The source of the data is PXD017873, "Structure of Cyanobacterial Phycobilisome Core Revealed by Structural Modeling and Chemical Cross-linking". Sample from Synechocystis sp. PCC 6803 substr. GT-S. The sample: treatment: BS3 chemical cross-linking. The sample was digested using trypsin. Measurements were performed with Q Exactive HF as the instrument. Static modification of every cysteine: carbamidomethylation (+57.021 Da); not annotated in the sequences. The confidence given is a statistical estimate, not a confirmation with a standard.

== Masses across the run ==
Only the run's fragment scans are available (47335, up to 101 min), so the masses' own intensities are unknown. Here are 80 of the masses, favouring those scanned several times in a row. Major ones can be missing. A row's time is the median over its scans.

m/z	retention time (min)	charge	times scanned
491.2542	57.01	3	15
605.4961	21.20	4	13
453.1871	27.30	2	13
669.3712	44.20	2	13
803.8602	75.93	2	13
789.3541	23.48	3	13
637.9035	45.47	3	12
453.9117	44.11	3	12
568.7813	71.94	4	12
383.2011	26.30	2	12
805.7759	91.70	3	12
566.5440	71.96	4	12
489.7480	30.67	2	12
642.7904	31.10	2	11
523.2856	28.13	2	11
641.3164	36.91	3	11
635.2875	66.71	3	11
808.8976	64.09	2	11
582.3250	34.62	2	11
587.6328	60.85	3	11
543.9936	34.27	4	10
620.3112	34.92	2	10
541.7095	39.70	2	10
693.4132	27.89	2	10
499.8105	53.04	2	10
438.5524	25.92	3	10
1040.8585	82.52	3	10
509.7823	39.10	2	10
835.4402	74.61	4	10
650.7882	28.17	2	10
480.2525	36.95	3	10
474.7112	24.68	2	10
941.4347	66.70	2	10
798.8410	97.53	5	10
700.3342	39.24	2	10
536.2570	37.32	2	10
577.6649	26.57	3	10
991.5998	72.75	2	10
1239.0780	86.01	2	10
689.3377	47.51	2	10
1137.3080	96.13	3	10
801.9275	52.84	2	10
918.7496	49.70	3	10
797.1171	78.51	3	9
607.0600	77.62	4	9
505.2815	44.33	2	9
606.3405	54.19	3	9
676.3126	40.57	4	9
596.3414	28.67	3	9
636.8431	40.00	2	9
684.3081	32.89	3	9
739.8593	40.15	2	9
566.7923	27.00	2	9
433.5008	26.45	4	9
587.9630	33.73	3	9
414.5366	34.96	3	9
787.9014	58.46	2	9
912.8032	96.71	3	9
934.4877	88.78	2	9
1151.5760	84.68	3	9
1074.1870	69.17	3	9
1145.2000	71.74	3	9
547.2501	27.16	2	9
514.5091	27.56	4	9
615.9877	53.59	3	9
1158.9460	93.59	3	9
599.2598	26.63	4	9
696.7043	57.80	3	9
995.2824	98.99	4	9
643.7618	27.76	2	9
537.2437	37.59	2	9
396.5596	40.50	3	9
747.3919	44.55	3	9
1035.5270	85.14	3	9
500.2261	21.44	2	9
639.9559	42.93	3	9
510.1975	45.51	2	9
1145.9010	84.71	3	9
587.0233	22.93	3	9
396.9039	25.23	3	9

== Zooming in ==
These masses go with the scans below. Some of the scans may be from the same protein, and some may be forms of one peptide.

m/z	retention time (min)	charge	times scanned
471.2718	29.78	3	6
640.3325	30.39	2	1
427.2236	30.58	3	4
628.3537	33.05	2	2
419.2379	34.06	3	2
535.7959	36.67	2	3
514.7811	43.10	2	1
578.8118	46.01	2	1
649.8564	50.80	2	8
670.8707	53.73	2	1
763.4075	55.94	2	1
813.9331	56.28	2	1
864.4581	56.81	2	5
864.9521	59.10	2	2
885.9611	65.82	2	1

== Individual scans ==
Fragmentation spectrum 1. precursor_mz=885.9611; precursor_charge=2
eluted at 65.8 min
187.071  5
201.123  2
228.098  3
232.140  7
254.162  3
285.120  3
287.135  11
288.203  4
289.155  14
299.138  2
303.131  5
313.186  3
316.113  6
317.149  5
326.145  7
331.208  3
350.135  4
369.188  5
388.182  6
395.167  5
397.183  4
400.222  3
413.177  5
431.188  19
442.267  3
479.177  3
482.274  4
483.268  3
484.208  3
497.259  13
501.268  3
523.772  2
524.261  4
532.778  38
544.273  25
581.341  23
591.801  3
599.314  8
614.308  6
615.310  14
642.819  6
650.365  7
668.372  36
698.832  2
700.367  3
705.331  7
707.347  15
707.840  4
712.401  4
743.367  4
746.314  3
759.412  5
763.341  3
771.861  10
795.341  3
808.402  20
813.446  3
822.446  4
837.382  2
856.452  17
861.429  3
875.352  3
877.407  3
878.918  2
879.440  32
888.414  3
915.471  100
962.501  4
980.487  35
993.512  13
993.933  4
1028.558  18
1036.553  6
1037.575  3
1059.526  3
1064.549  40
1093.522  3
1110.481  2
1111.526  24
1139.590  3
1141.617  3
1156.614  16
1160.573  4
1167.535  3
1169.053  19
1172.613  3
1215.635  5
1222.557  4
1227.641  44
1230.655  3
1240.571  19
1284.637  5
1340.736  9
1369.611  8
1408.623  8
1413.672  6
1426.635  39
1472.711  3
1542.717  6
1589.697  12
Fragment assignments: 228.098: b2-H2O, 232.140: y2, 285.120: b3-H2O, 287.135: TGQ internal, 303.131: b3, 313.186: QIA internal, 331.208: y3, 400.222: TGQI internal, 413.177: b4-H2O, 431.188: b4, 544.273: b5, 615.310: b6, 705.331: y7, 743.367: b7, 856.452: b8, 915.471: y9, 1028.558: y10, 1139.590: y11-NH3, 1156.614: y11, 1227.641: y12, 1340.736: y13
Interpretation: [+43.0058]-TTGQIAQIPIGDAMVGR
Confidence: 90%
Source protein: ATP synthase subunit alpha (atpA, P27179)

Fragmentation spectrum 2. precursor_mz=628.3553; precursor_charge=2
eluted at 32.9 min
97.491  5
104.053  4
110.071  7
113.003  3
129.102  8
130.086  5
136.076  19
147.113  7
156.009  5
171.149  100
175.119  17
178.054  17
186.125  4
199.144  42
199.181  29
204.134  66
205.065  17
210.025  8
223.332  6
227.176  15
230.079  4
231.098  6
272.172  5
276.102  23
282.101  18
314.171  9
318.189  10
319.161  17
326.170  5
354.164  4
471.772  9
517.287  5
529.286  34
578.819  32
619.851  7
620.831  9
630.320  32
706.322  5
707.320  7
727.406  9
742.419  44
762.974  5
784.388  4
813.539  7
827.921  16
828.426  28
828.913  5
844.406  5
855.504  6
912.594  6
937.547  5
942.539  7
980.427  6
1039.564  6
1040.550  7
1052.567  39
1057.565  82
Fragment assignments: 129.102: y1-H2O, 130.086: y1-NH3, 147.113: y1, 171.149: a2, 186.125: y2-H2O, 199.144: b2, 204.134: y2, 314.171: b3, 319.161: y3, 326.170: PID internal, 471.772: y9²⁺, 529.286: y10²⁺, 578.819: y11²⁺, 727.406: b7, 742.419: y7, 855.504: y8, 937.547: b9, 942.539: y9, 1052.567: b10, 1057.565: y10
Interpretation: VVDSLGRPIDGK
Confidence: 99%
Source protein: ATP synthase subunit alpha (atpA, P27179)

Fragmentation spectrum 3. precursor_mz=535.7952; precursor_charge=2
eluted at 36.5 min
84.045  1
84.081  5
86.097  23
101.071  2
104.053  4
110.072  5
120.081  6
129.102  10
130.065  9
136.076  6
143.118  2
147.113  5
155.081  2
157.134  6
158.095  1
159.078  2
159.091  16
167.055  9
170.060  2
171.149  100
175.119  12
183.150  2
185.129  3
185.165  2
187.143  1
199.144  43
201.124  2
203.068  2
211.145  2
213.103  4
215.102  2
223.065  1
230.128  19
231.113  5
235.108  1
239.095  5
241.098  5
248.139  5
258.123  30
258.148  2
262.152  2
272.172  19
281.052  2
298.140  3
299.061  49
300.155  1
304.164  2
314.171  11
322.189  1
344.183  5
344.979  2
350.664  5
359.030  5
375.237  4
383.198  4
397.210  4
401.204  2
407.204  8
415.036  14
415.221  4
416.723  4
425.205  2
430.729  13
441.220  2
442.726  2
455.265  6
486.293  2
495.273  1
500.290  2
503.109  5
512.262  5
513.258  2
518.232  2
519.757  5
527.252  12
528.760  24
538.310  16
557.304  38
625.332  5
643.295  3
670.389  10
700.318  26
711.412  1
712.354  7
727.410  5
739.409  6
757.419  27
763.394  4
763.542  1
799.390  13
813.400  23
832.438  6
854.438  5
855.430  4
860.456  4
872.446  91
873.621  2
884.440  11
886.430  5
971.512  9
Relative to scan 2, the neutral mass is about 185.12 Da lighter. Recurring here: that scan's b2, b3 and b7. Shifted by that mass: scan 2's y7 to 557.304 (y5 here), y8 to 670.389 (y6 here), y9 to 757.419 (y7 here), y10 to 872.446 (y8 here).
Fragment assignments: 86.097: Imm-L/I, 171.149: a2, 183.150: PI-CO internal, 199.144: b2, 201.124: SL internal, 203.068: DS internal, 211.145: PI internal, 215.102: VD internal, 314.171: b3, 344.183: y3, 401.204: b4, 415.221: VDSL internal, 557.304: y5, 670.389: y6, 727.410: b7, 739.409: y7-H2O, 757.419: y7, 854.438: y8-H2O, 855.430: y8-NH3, 872.446: y8, 971.512: y9
Interpretation: VVDSLGRPID
Confidence: 99%
Source protein: ATP synthase subunit alpha (atpA, P27179)

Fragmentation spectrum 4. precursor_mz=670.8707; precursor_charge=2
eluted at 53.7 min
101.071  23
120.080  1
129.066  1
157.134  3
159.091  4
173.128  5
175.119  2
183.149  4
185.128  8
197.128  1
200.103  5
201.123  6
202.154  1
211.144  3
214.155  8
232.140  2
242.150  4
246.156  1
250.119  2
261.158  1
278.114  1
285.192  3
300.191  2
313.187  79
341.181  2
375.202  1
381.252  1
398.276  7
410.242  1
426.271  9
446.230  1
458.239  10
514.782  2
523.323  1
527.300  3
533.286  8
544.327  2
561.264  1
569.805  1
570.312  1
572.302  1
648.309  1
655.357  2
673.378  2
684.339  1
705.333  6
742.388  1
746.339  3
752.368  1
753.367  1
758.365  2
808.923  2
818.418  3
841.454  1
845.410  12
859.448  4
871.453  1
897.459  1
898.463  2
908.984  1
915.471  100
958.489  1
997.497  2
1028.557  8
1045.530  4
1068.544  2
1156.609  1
Against scan 1, this peptide measures about 430.18 Da lighter. The peaks in common include that scan's y2, y7, y9, y10 and y11. Shifted by that mass: scan 1's b6 to 185.128 (b2 here), b7 to 313.187 (b3 here), b8 to 426.271 (b4 here).
Fragment assignments: 101.071: Imm-Q, 157.134: a2, 175.119: y1, 183.149: IP-CO internal, 185.128: b2, 200.103: AQ internal, 211.144: IP internal, 214.155: QI-CO internal, 232.140: y2, 242.150: QI internal, 285.192: a3, 313.187: b3, 381.252: IPIG internal, 398.276: a4, 410.242: AQIP internal, 426.271: b4, 458.239: y9²⁺, 514.782: y10²⁺, 523.323: b5, 533.286: y5, 569.805: y11-H2O²⁺, 570.312: y11-H2O²⁺ iso1, 648.309: y6, 705.333: y7, 818.418: y8, 897.459: y9-H2O, 915.471: y9, 1028.557: y10, 1156.609: y11
Interpretation: IAQIPIGDAMVGR
Confidence: 99%
Source protein: ATP synthase subunit alpha (atpA, P27179)

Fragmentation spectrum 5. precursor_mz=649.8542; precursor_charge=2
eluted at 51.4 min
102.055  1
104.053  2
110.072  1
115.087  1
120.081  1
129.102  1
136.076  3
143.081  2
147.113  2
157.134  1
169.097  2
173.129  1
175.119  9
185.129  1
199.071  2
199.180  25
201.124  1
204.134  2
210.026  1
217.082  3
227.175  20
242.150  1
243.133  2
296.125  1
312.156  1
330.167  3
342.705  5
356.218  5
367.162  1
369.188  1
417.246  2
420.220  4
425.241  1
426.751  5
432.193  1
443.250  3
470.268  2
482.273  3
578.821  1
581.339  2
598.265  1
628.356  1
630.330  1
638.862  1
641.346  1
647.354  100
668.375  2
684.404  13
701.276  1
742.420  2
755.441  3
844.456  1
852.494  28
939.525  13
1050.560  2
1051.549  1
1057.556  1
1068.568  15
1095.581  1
Fragment assignments: 115.087: a1, 129.102: y1-H2O, 143.081: b1, 147.113: y1, 204.134: y2, 242.150: b2, 578.821: y11²⁺, 641.346: parent-NH3²⁺, 668.375: y6-NH3, 742.420: y7, 1057.556: y10, 1095.581: b10
Interpretation: [+43.0058]-VVDSLGRPIDGK
Confidence: 30%
Alternatives: anything else (70%)
Source protein: ATP synthase subunit alpha (atpA, P27179), if the peptide is right

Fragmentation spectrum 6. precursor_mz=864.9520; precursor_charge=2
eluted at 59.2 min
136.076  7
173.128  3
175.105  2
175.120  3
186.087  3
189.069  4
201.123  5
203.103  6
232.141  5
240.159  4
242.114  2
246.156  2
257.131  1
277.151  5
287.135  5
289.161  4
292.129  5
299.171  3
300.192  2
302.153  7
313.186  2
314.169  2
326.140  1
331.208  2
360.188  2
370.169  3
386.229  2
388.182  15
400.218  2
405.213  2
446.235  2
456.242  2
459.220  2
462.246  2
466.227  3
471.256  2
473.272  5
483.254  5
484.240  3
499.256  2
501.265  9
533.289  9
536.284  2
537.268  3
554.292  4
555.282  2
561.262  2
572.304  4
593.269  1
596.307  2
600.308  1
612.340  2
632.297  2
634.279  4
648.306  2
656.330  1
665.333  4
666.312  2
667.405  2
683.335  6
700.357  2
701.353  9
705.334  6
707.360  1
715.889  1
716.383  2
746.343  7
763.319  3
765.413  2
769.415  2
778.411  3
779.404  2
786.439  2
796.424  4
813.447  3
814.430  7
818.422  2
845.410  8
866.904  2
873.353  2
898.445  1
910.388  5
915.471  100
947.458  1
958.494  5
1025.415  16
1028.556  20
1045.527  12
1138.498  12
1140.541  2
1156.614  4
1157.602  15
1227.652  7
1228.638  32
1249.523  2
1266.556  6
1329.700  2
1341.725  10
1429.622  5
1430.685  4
Against scan 1, the neutral mass is about 42.02 Da lighter. Recurring here: scan 1's y2, y3, y7, y9 and y10. Moved by the same mass: scan 1's b7 to 701.353, b8 to 814.430.
Fragment assignments: 175.105: a2, 175.120: y1, 186.087: GQ internal, 203.103: b2, 232.141: y2, 242.114: b3-H2O, 287.135: TGQ internal, 299.171: GQI internal, 302.153: AMV internal, 313.186: QIA internal, 314.169: IAQ[+0.9840] internal, 331.208: y3, 360.188: a4, 370.169: b4-H2O, 388.182: b4, 400.218: TGQI internal, 462.246: y4, 473.272: a5, 483.254: b5-H2O, 484.240: b5-NH3, 501.265: b5, 533.289: y5, 554.292: b6-H2O, 555.282: b6-NH3, 572.304: b6, 648.306: y6, 683.335: b7-H2O, 701.353: b7, 705.334: y7, 786.439: a8, 796.424: b8-H2O, 814.430: b8, 818.422: y8, 898.445: y9-NH3, 915.471: y9, 1028.556: y10, 1157.602: y11, 1228.638: y12, 1341.725: y13
Interpretation: TTGQIAQ[+0.9840]IPIGDAMVGR
Confidence: 99%
Source protein: ATP synthase subunit alpha (atpA, P27179)

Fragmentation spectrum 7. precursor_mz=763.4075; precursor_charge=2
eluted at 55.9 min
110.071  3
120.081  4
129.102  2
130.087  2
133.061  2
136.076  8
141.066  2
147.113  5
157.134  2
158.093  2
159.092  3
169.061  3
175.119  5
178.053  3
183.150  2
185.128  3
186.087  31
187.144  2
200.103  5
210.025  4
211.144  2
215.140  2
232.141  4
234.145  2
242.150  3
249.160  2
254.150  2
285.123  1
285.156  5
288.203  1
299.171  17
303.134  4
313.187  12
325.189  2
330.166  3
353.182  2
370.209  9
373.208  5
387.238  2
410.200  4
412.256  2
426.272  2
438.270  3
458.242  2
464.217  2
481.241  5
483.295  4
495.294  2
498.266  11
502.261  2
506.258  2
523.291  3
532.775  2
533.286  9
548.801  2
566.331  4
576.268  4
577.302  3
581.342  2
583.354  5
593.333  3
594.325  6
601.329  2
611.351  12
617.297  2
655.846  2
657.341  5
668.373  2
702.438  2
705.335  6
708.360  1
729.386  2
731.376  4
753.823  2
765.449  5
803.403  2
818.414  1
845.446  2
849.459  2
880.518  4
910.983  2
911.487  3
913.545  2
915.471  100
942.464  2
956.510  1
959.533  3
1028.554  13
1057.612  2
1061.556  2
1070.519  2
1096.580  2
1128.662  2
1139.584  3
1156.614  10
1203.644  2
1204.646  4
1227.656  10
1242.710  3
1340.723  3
Against scan 4, this peptide measures about 185.07 Da heavier. Recurring here: that scan's y2, y5, y7, y8, y9, y9²⁺, y10 and y11. Moved by the same mass: scan 4's b2 to 370.209 (b4 here), b3 to 498.266 (b5 here), b4 to 611.351 (b6 here).
Fragment assignments: 157.134: IA-CO internal, 158.093: a2, 169.061: b2-NH3, 175.119: y1, 183.150: IP-CO internal, 185.128: IA internal, 186.087: b2, 200.103: AQ internal, 211.144: IP internal, 232.141: y2, 242.150: QI internal, 299.171: b3, 313.187: QIA internal, 353.182: b4-NH3, 370.209: b4, 426.272: IAQI internal, 458.242: y9²⁺, 481.241: b5-NH3, 498.266: b5, 533.286: y5, 583.354: a6, 594.325: b6-NH3, 611.351: b6, 705.335: y7, 818.414: y8, 915.471: y9, 1028.554: y10, 1139.584: y11-NH3, 1156.614: y11, 1227.656: y12, 1340.723: y13
Interpretation: GQIAQIPIGDAMVGR
Confidence: 99%
Source protein: ATP synthase subunit alpha (atpA, P27179)

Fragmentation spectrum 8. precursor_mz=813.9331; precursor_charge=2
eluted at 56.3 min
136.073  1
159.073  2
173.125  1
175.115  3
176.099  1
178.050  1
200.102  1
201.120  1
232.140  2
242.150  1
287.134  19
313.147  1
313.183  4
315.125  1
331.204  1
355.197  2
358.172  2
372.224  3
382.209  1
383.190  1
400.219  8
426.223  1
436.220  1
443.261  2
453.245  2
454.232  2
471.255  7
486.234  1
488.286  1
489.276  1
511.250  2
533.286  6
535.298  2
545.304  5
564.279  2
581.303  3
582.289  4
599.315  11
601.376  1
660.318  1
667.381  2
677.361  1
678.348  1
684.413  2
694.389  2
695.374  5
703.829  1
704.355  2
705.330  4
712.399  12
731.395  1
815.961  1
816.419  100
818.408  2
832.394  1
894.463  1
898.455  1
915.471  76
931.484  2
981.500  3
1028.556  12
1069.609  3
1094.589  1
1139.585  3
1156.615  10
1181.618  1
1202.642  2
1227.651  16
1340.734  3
Relative to scan 7, this peptide measures about 101.05 Da heavier. The peaks in common include that scan's y2, y5, y7, y9, y10, y11, y12 and y13. Moved by the same mass: that scan's b2 to 287.134 (b3 here), b3 to 400.219 (b4 here), b4 to 471.255 (b5 here), b5 to 599.315 (b6 here), b6 to 712.399 (b7 here).
Fragment assignments: 200.102: AQ internal, 232.140: y2, 242.150: QI internal, 287.134: b3, 372.224: a4, 382.209: b4-H2O, 383.190: b4-NH3, 400.219: b4, 443.261: a5, 453.245: b5-H2O, 454.232: b5-NH3, 471.255: b5, 533.286: y5, 581.303: b6-H2O, 582.289: b6-NH3, 599.315: b6, 694.389: b7-H2O, 695.374: b7-NH3, 705.330: y7, 712.399: b7, 915.471: y9, 1028.556: y10, 1094.589: b11, 1139.585: y11-NH3, 1156.615: y11, 1227.651: y12, 1340.734: y13
Interpretation: TGQIAQIPIGDAMVGR
Confidence: 99%
Source protein: ATP synthase subunit alpha (atpA, P27179)

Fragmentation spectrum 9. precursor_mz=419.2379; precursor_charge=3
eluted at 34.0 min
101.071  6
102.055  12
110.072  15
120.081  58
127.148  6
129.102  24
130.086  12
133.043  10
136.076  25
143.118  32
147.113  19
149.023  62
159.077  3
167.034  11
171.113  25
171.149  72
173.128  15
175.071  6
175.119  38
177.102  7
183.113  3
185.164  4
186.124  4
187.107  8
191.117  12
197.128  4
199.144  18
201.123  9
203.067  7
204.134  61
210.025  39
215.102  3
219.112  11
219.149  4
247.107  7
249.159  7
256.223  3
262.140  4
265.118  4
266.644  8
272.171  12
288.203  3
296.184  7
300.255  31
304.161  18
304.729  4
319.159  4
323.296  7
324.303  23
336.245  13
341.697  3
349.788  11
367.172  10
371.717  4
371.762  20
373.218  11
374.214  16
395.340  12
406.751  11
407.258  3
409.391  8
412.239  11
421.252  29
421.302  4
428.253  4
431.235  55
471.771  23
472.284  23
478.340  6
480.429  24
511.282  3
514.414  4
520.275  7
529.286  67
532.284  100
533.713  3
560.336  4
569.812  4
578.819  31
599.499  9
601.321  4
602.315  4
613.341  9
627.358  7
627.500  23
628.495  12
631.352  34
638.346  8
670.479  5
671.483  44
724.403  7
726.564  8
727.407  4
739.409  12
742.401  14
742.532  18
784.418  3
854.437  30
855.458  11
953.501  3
Same neutral mass as scan 2, in a different charge state. Recurring here: scan 2's b2, b7, y1, y2, y3, y9²⁺, y10²⁺ and y11²⁺.
Fragment assignments: 129.102: y1-H2O, 130.086: y1-NH3, 147.113: y1, 171.149: a2, 186.124: y2-H2O, 187.107: y2-NH3, 199.144: b2, 204.134: y2, 319.159: y3, 371.717: y7²⁺, 428.253: y8²⁺, 471.771: y9²⁺, 511.282: y5-H2O, 520.275: y10-H2O²⁺, 529.286: y10²⁺, 569.812: y11-H2O²⁺, 578.819: y11²⁺, 724.403: y7-H2O, 727.407: b7
Interpretation: VVDSLGRPIDGK
Confidence: 99%
Source protein: ATP synthase subunit alpha (atpA, P27179)

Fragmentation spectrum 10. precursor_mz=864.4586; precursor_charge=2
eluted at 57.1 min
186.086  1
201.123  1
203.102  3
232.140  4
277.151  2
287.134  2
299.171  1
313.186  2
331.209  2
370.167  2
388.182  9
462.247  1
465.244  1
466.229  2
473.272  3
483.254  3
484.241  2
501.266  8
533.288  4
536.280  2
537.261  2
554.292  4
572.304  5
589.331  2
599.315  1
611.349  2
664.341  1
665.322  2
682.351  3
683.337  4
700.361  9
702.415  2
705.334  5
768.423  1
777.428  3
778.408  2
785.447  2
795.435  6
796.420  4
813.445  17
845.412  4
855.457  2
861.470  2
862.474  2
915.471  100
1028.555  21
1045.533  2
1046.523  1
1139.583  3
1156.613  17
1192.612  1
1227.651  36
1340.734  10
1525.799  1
Compared with scan 6, this peptide measures about 0.99 Da lighter. The peaks in common include that scan's b6, y2, y3, y4, y5, y7, y9 and y10. Moved by the same mass: scan 6's b7 to 700.361, b8 to 813.445, y11 to 1156.613, y12 to 1227.651, y13 to 1340.734.
Fragment assignments: 186.086: GQ internal, 203.102: b2, 232.140: y2, 287.134: TGQ internal, 299.171: GQI internal, 313.186: QIA internal, 331.209: y3, 388.182: b4, 462.247: y4, 473.272: a5, 483.254: b5-H2O, 484.241: b5-NH3, 501.266: b5, 533.288: y5, 554.292: b6-H2O, 572.304: b6, 682.351: b7-H2O, 683.337: b7-NH3, 700.361: b7, 705.334: y7, 785.447: a8, 795.435: b8-H2O, 796.420: b8-NH3, 813.445: b8, 855.457: parent-H2O²⁺, 915.471: y9, 1028.555: y10, 1139.583: y11-NH3, 1156.613: y11, 1227.651: y12, 1340.734: y13
Interpretation: TTGQIAQIPIGDAMVGR
Confidence: 99%
Source protein: ATP synthase subunit alpha (atpA, P27179)

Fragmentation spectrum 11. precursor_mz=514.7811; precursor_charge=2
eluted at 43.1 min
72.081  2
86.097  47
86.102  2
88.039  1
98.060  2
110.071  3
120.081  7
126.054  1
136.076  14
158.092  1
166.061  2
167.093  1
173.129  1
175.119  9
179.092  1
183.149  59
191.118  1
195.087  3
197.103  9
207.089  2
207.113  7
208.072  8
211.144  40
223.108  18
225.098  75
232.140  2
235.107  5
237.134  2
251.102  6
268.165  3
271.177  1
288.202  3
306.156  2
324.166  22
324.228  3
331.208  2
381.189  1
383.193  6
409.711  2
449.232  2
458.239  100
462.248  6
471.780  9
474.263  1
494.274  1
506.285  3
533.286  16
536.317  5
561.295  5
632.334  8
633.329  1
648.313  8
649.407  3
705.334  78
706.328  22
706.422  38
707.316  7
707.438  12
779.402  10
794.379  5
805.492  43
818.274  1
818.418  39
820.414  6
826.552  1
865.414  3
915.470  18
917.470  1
Compared with scan 4, this peptide measures about 312.18 Da lighter. Shared peaks include scan 4's y1, y2, y5, y6, y7, y8, y9 and y9²⁺. Shifted by that mass: scan 4's b5 to 211.144 (b2 here).
Fragment assignments: 72.081: Imm-V, 86.097: Imm-L/I, 88.039: Imm-D, 158.092: y1-NH3, 175.119: y1, 183.149: a2, 211.144: b2, 232.140: y2, 268.165: PIG internal, 324.228: b3, 331.208: y3, 383.193: PIGD internal, 409.711: y8²⁺, 449.232: y9-H2O²⁺, 458.239: y9²⁺, 462.248: y4, 533.286: y5, 648.313: y6, 705.334: y7, 818.418: y8, 915.470: y9
Interpretation: IPIGDAMVGR
Confidence: 99%
Source protein: ATP synthase subunit alpha (atpA, P27179)

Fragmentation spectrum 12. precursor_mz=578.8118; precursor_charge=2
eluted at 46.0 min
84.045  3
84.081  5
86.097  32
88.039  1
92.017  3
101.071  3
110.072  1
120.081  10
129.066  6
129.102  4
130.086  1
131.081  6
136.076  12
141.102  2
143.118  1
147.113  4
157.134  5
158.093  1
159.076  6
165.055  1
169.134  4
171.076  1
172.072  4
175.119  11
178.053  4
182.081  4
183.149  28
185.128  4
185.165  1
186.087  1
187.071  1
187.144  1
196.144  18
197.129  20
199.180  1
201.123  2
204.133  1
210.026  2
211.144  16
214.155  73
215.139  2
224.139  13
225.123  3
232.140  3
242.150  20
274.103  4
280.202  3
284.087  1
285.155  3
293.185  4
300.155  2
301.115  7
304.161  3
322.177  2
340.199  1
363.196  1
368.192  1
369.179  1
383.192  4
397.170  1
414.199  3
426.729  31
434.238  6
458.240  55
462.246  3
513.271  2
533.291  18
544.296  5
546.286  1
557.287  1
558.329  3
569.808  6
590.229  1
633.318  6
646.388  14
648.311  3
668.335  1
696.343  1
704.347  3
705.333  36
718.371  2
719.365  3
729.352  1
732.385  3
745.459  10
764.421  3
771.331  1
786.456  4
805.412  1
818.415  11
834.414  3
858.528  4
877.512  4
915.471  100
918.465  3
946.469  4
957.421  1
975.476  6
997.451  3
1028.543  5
Against scan 11, this peptide measures about 128.06 Da heavier. Shared peaks include scan 11's y2, y4, y5, y6, y7, y8, y9 and y9²⁺.
Fragment assignments: 84.045: Imm-Q-NH3, 86.097: Imm-L/I, 88.039: Imm-D, 101.071: a1, 158.093: y1-NH3, 159.076: DA-CO internal, 175.119: y1, 183.149: IP-CO internal, 187.071: DA internal, 211.144: IP internal, 214.155: a2, 224.139: b2-H2O, 225.123: b2-NH3, 232.140: y2, 242.150: b2, 322.177: b3-NH3, 383.192: PIGD internal, 458.240: y9²⁺, 462.246: y4, 533.291: y5, 569.808: parent-H2O²⁺, 648.311: y6, 705.333: y7, 818.415: y8, 915.471: y9, 1028.543: y10
Interpretation: QIPIGDAMVGR
Confidence: 99%
Source protein: ATP synthase subunit alpha (atpA, P27179)

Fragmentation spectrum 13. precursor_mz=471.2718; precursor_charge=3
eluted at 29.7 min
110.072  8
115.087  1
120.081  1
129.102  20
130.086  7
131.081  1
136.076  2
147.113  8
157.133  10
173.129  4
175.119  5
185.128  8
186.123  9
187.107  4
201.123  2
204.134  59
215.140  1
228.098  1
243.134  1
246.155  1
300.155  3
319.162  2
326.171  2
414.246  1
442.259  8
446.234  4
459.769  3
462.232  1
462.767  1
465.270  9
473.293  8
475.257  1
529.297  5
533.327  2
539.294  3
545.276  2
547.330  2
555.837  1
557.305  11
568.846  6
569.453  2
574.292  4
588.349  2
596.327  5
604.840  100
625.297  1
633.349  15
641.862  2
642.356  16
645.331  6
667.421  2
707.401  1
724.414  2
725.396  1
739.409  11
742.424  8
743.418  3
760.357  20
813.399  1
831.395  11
Relative to scan 2, the neutral mass is about 156.10 Da heavier. The peaks in common include scan 2's y1, y2, y3 and y7.
Fragment assignments: 120.081: b2-NH3²⁺, 129.102: y1-H2O, 130.086: y1-NH3, 147.113: y1, 173.129: SL-CO internal, 186.123: y2-H2O, 187.107: y2-NH3, 201.123: SL internal, 204.134: y2, 319.162: y3, 326.171: PID internal, 414.246: SLGR internal, 442.259: b8²⁺, 462.767: y9-H2O²⁺, 465.270: parent-H2O³⁺, 529.297: y5, 539.294: b5-H2O, 547.330: b10²⁺, 557.305: b5, 596.327: b11-NH3²⁺, 604.840: b11²⁺, 633.349: b12²⁺, 724.414: y7-H2O, 725.396: y7-NH3, 742.424: y7
Interpretation: RVVDSLGRPIDGK
Confidence: 99%
Source protein: ATP synthase subunit alpha (atpA, P27179)

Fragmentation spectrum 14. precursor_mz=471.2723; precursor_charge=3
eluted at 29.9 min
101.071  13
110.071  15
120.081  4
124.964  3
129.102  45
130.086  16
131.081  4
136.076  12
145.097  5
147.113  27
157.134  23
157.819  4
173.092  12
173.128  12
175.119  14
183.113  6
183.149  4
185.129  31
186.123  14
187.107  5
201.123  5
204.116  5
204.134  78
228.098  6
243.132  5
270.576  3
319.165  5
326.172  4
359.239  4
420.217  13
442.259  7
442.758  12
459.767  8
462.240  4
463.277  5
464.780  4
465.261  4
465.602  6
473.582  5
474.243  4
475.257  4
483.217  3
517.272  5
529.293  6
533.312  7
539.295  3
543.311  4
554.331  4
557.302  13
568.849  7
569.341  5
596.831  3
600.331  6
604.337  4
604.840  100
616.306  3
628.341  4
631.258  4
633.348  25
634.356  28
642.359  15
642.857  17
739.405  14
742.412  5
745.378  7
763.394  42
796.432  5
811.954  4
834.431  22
The same precursor as scan 13 and at about the same time. Recurring here: that scan's b8²⁺, b11²⁺, b12²⁺, y1, y2, y3, y5 and y7.
Fragment assignments: 120.081: b2-NH3²⁺, 129.102: y1-H2O, 130.086: y1-NH3, 147.113: y1, 186.123: y2-H2O, 187.107: y2-NH3, 204.134: y2, 319.165: y3, 326.172: PID internal, 442.259: b8²⁺, 465.261: parent-H2O³⁺, 465.602: parent-NH3³⁺, 529.293: y5, 539.295: b5-H2O, 557.302: b5, 604.840: b11²⁺, 633.348: b12²⁺, 742.412: y7
Interpretation: RVVDSLGRPIDGK
Confidence: 99%
Source protein: ATP synthase subunit alpha (atpA, P27179)

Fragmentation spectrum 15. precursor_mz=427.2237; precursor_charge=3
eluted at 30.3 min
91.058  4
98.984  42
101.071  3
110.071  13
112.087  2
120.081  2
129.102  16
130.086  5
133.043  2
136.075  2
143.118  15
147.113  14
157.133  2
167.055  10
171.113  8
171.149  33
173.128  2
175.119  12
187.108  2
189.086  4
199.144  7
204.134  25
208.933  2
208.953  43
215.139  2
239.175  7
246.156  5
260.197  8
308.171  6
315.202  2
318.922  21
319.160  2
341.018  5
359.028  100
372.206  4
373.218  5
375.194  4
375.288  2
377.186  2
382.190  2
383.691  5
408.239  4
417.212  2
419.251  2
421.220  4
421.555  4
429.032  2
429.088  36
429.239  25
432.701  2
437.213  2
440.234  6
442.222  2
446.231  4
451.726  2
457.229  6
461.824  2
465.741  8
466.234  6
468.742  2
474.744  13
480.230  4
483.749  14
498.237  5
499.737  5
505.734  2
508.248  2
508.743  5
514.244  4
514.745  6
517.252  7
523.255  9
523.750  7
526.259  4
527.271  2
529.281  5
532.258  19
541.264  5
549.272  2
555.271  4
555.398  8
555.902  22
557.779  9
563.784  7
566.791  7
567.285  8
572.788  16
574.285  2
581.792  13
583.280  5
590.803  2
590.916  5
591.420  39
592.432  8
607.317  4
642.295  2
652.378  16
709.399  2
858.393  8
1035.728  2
Against scan 2, this peptide measures about 23.95 Da heavier. Recurring here: that scan's b2, y1 and y2. Shifted by that mass, divided by the ion's charge: that scan's y9²⁺ to 483.749, y10²⁺ to 541.264, y11²⁺ to 590.803.
Fragment assignments: 112.087: Imm-R-NH3, 129.102: y1-H2O, 130.086: y1-NH3, 147.113: y1, 171.149: a2, 187.108: y2-NH3, 199.144: b2, 204.134: y2, 383.691: y7²⁺, 421.220: parent-H2O³⁺, 421.555: parent-H2O³⁺ iso1, 440.234: y8²⁺, 474.744: y9-H2O²⁺, 483.749: y9²⁺, 532.258: y10-H2O²⁺, 541.264: y10²⁺, 567.285: b11²⁺, 581.792: y11-H2O²⁺, 590.803: y11²⁺, 709.399: b7-H2O
Interpretation: VVDSLGRPIDGK with an aluminium ion in place of three protons (+23.958 Da); the site is not settled
Confidence: 90%
Source protein: ATP synthase subunit alpha (atpA, P27179)

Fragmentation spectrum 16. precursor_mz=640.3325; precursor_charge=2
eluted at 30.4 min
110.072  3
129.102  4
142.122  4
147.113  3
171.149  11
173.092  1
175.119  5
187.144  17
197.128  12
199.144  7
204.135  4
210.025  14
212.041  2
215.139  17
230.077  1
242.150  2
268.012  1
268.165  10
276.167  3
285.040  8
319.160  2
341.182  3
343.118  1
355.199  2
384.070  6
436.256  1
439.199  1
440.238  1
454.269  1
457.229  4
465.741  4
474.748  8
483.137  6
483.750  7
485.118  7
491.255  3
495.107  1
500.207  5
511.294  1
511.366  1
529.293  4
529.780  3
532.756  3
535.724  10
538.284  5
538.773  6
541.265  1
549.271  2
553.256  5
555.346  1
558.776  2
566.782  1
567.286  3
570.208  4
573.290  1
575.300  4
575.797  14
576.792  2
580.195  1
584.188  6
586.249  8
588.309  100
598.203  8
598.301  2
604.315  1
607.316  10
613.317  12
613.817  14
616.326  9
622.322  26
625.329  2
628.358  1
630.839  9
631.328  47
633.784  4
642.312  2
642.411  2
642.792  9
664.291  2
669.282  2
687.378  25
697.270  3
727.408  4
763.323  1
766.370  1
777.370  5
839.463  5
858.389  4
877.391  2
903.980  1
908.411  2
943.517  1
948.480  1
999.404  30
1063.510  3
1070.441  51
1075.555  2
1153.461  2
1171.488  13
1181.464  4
The same neutral mass as scan 15, in a different charge state and at about the same time. Shared peaks include scan 15's b2, b11²⁺, y1, y2, y8²⁺, y9²⁺ and y10²⁺.
Fragment assignments: 129.102: y1-H2O, 147.113: y1, 171.149: a2, 199.144: b2, 204.135: y2, 343.118: y3, 355.199: b7-H2O²⁺, 440.238: y8²⁺, 474.748: y9-H2O²⁺, 483.750: y9²⁺, 532.756: y10-NH3²⁺, 538.773: b10²⁺, 541.265: y10²⁺, 553.256: y5, 558.776: b11-NH3²⁺, 567.286: b11²⁺, 631.328: parent-H2O²⁺, 727.408: b7, 766.370: y7, 948.480: y9-H2O, 1063.510: y10-H2O
Interpretation: VVDSLGRPIDGK with an aluminium ion in place of three protons (+23.958 Da) (unlocalised)
Confidence: 65%
Alternatives: anything else (35%)
Source protein: ATP synthase subunit alpha (atpA, P27179), if the peptide is right

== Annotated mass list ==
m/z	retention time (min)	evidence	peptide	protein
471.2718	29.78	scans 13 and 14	RVVDSLGRPIDGK	atpA
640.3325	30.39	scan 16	VVDSLGRPIDGK with an aluminium ion in place of three protons (+23.958 Da) (unlocalised) (uncertain)	atpA, if the peptide is right
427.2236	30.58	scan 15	VVDSLGRPIDGK with an aluminium ion in place of three protons (+23.958 Da) (unlocalised)	atpA
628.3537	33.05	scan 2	VVDSLGRPIDGK	atpA
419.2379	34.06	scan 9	VVDSLGRPIDGK	atpA
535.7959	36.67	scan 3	VVDSLGRPID	atpA
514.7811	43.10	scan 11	IPIGDAMVGR	atpA
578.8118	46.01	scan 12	QIPIGDAMVGR	atpA
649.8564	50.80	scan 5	[+43.0058]-VVDSLGRPIDGK (only a guess)	atpA, if the peptide is right
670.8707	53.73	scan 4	IAQIPIGDAMVGR	atpA
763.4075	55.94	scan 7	GQIAQIPIGDAMVGR	atpA
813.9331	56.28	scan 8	TGQIAQIPIGDAMVGR	atpA
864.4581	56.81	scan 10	TTGQIAQIPIGDAMVGR	atpA
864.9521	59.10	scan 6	TTGQIAQ[+0.9840]IPIGDAMVGR	atpA
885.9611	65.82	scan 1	[+43.0058]-TTGQIAQIPIGDAMVGR	atpA

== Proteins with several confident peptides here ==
- Scans 1, 2, 3, 4, 6, 7, 8, 9, 10, 11, 12, 13, 14 and 15: 9 peptides of ATP synthase subunit alpha (atpA, P27179). These scans cover residues 91-119 of its 503 residues. Scans 5 and 16 may belong here too.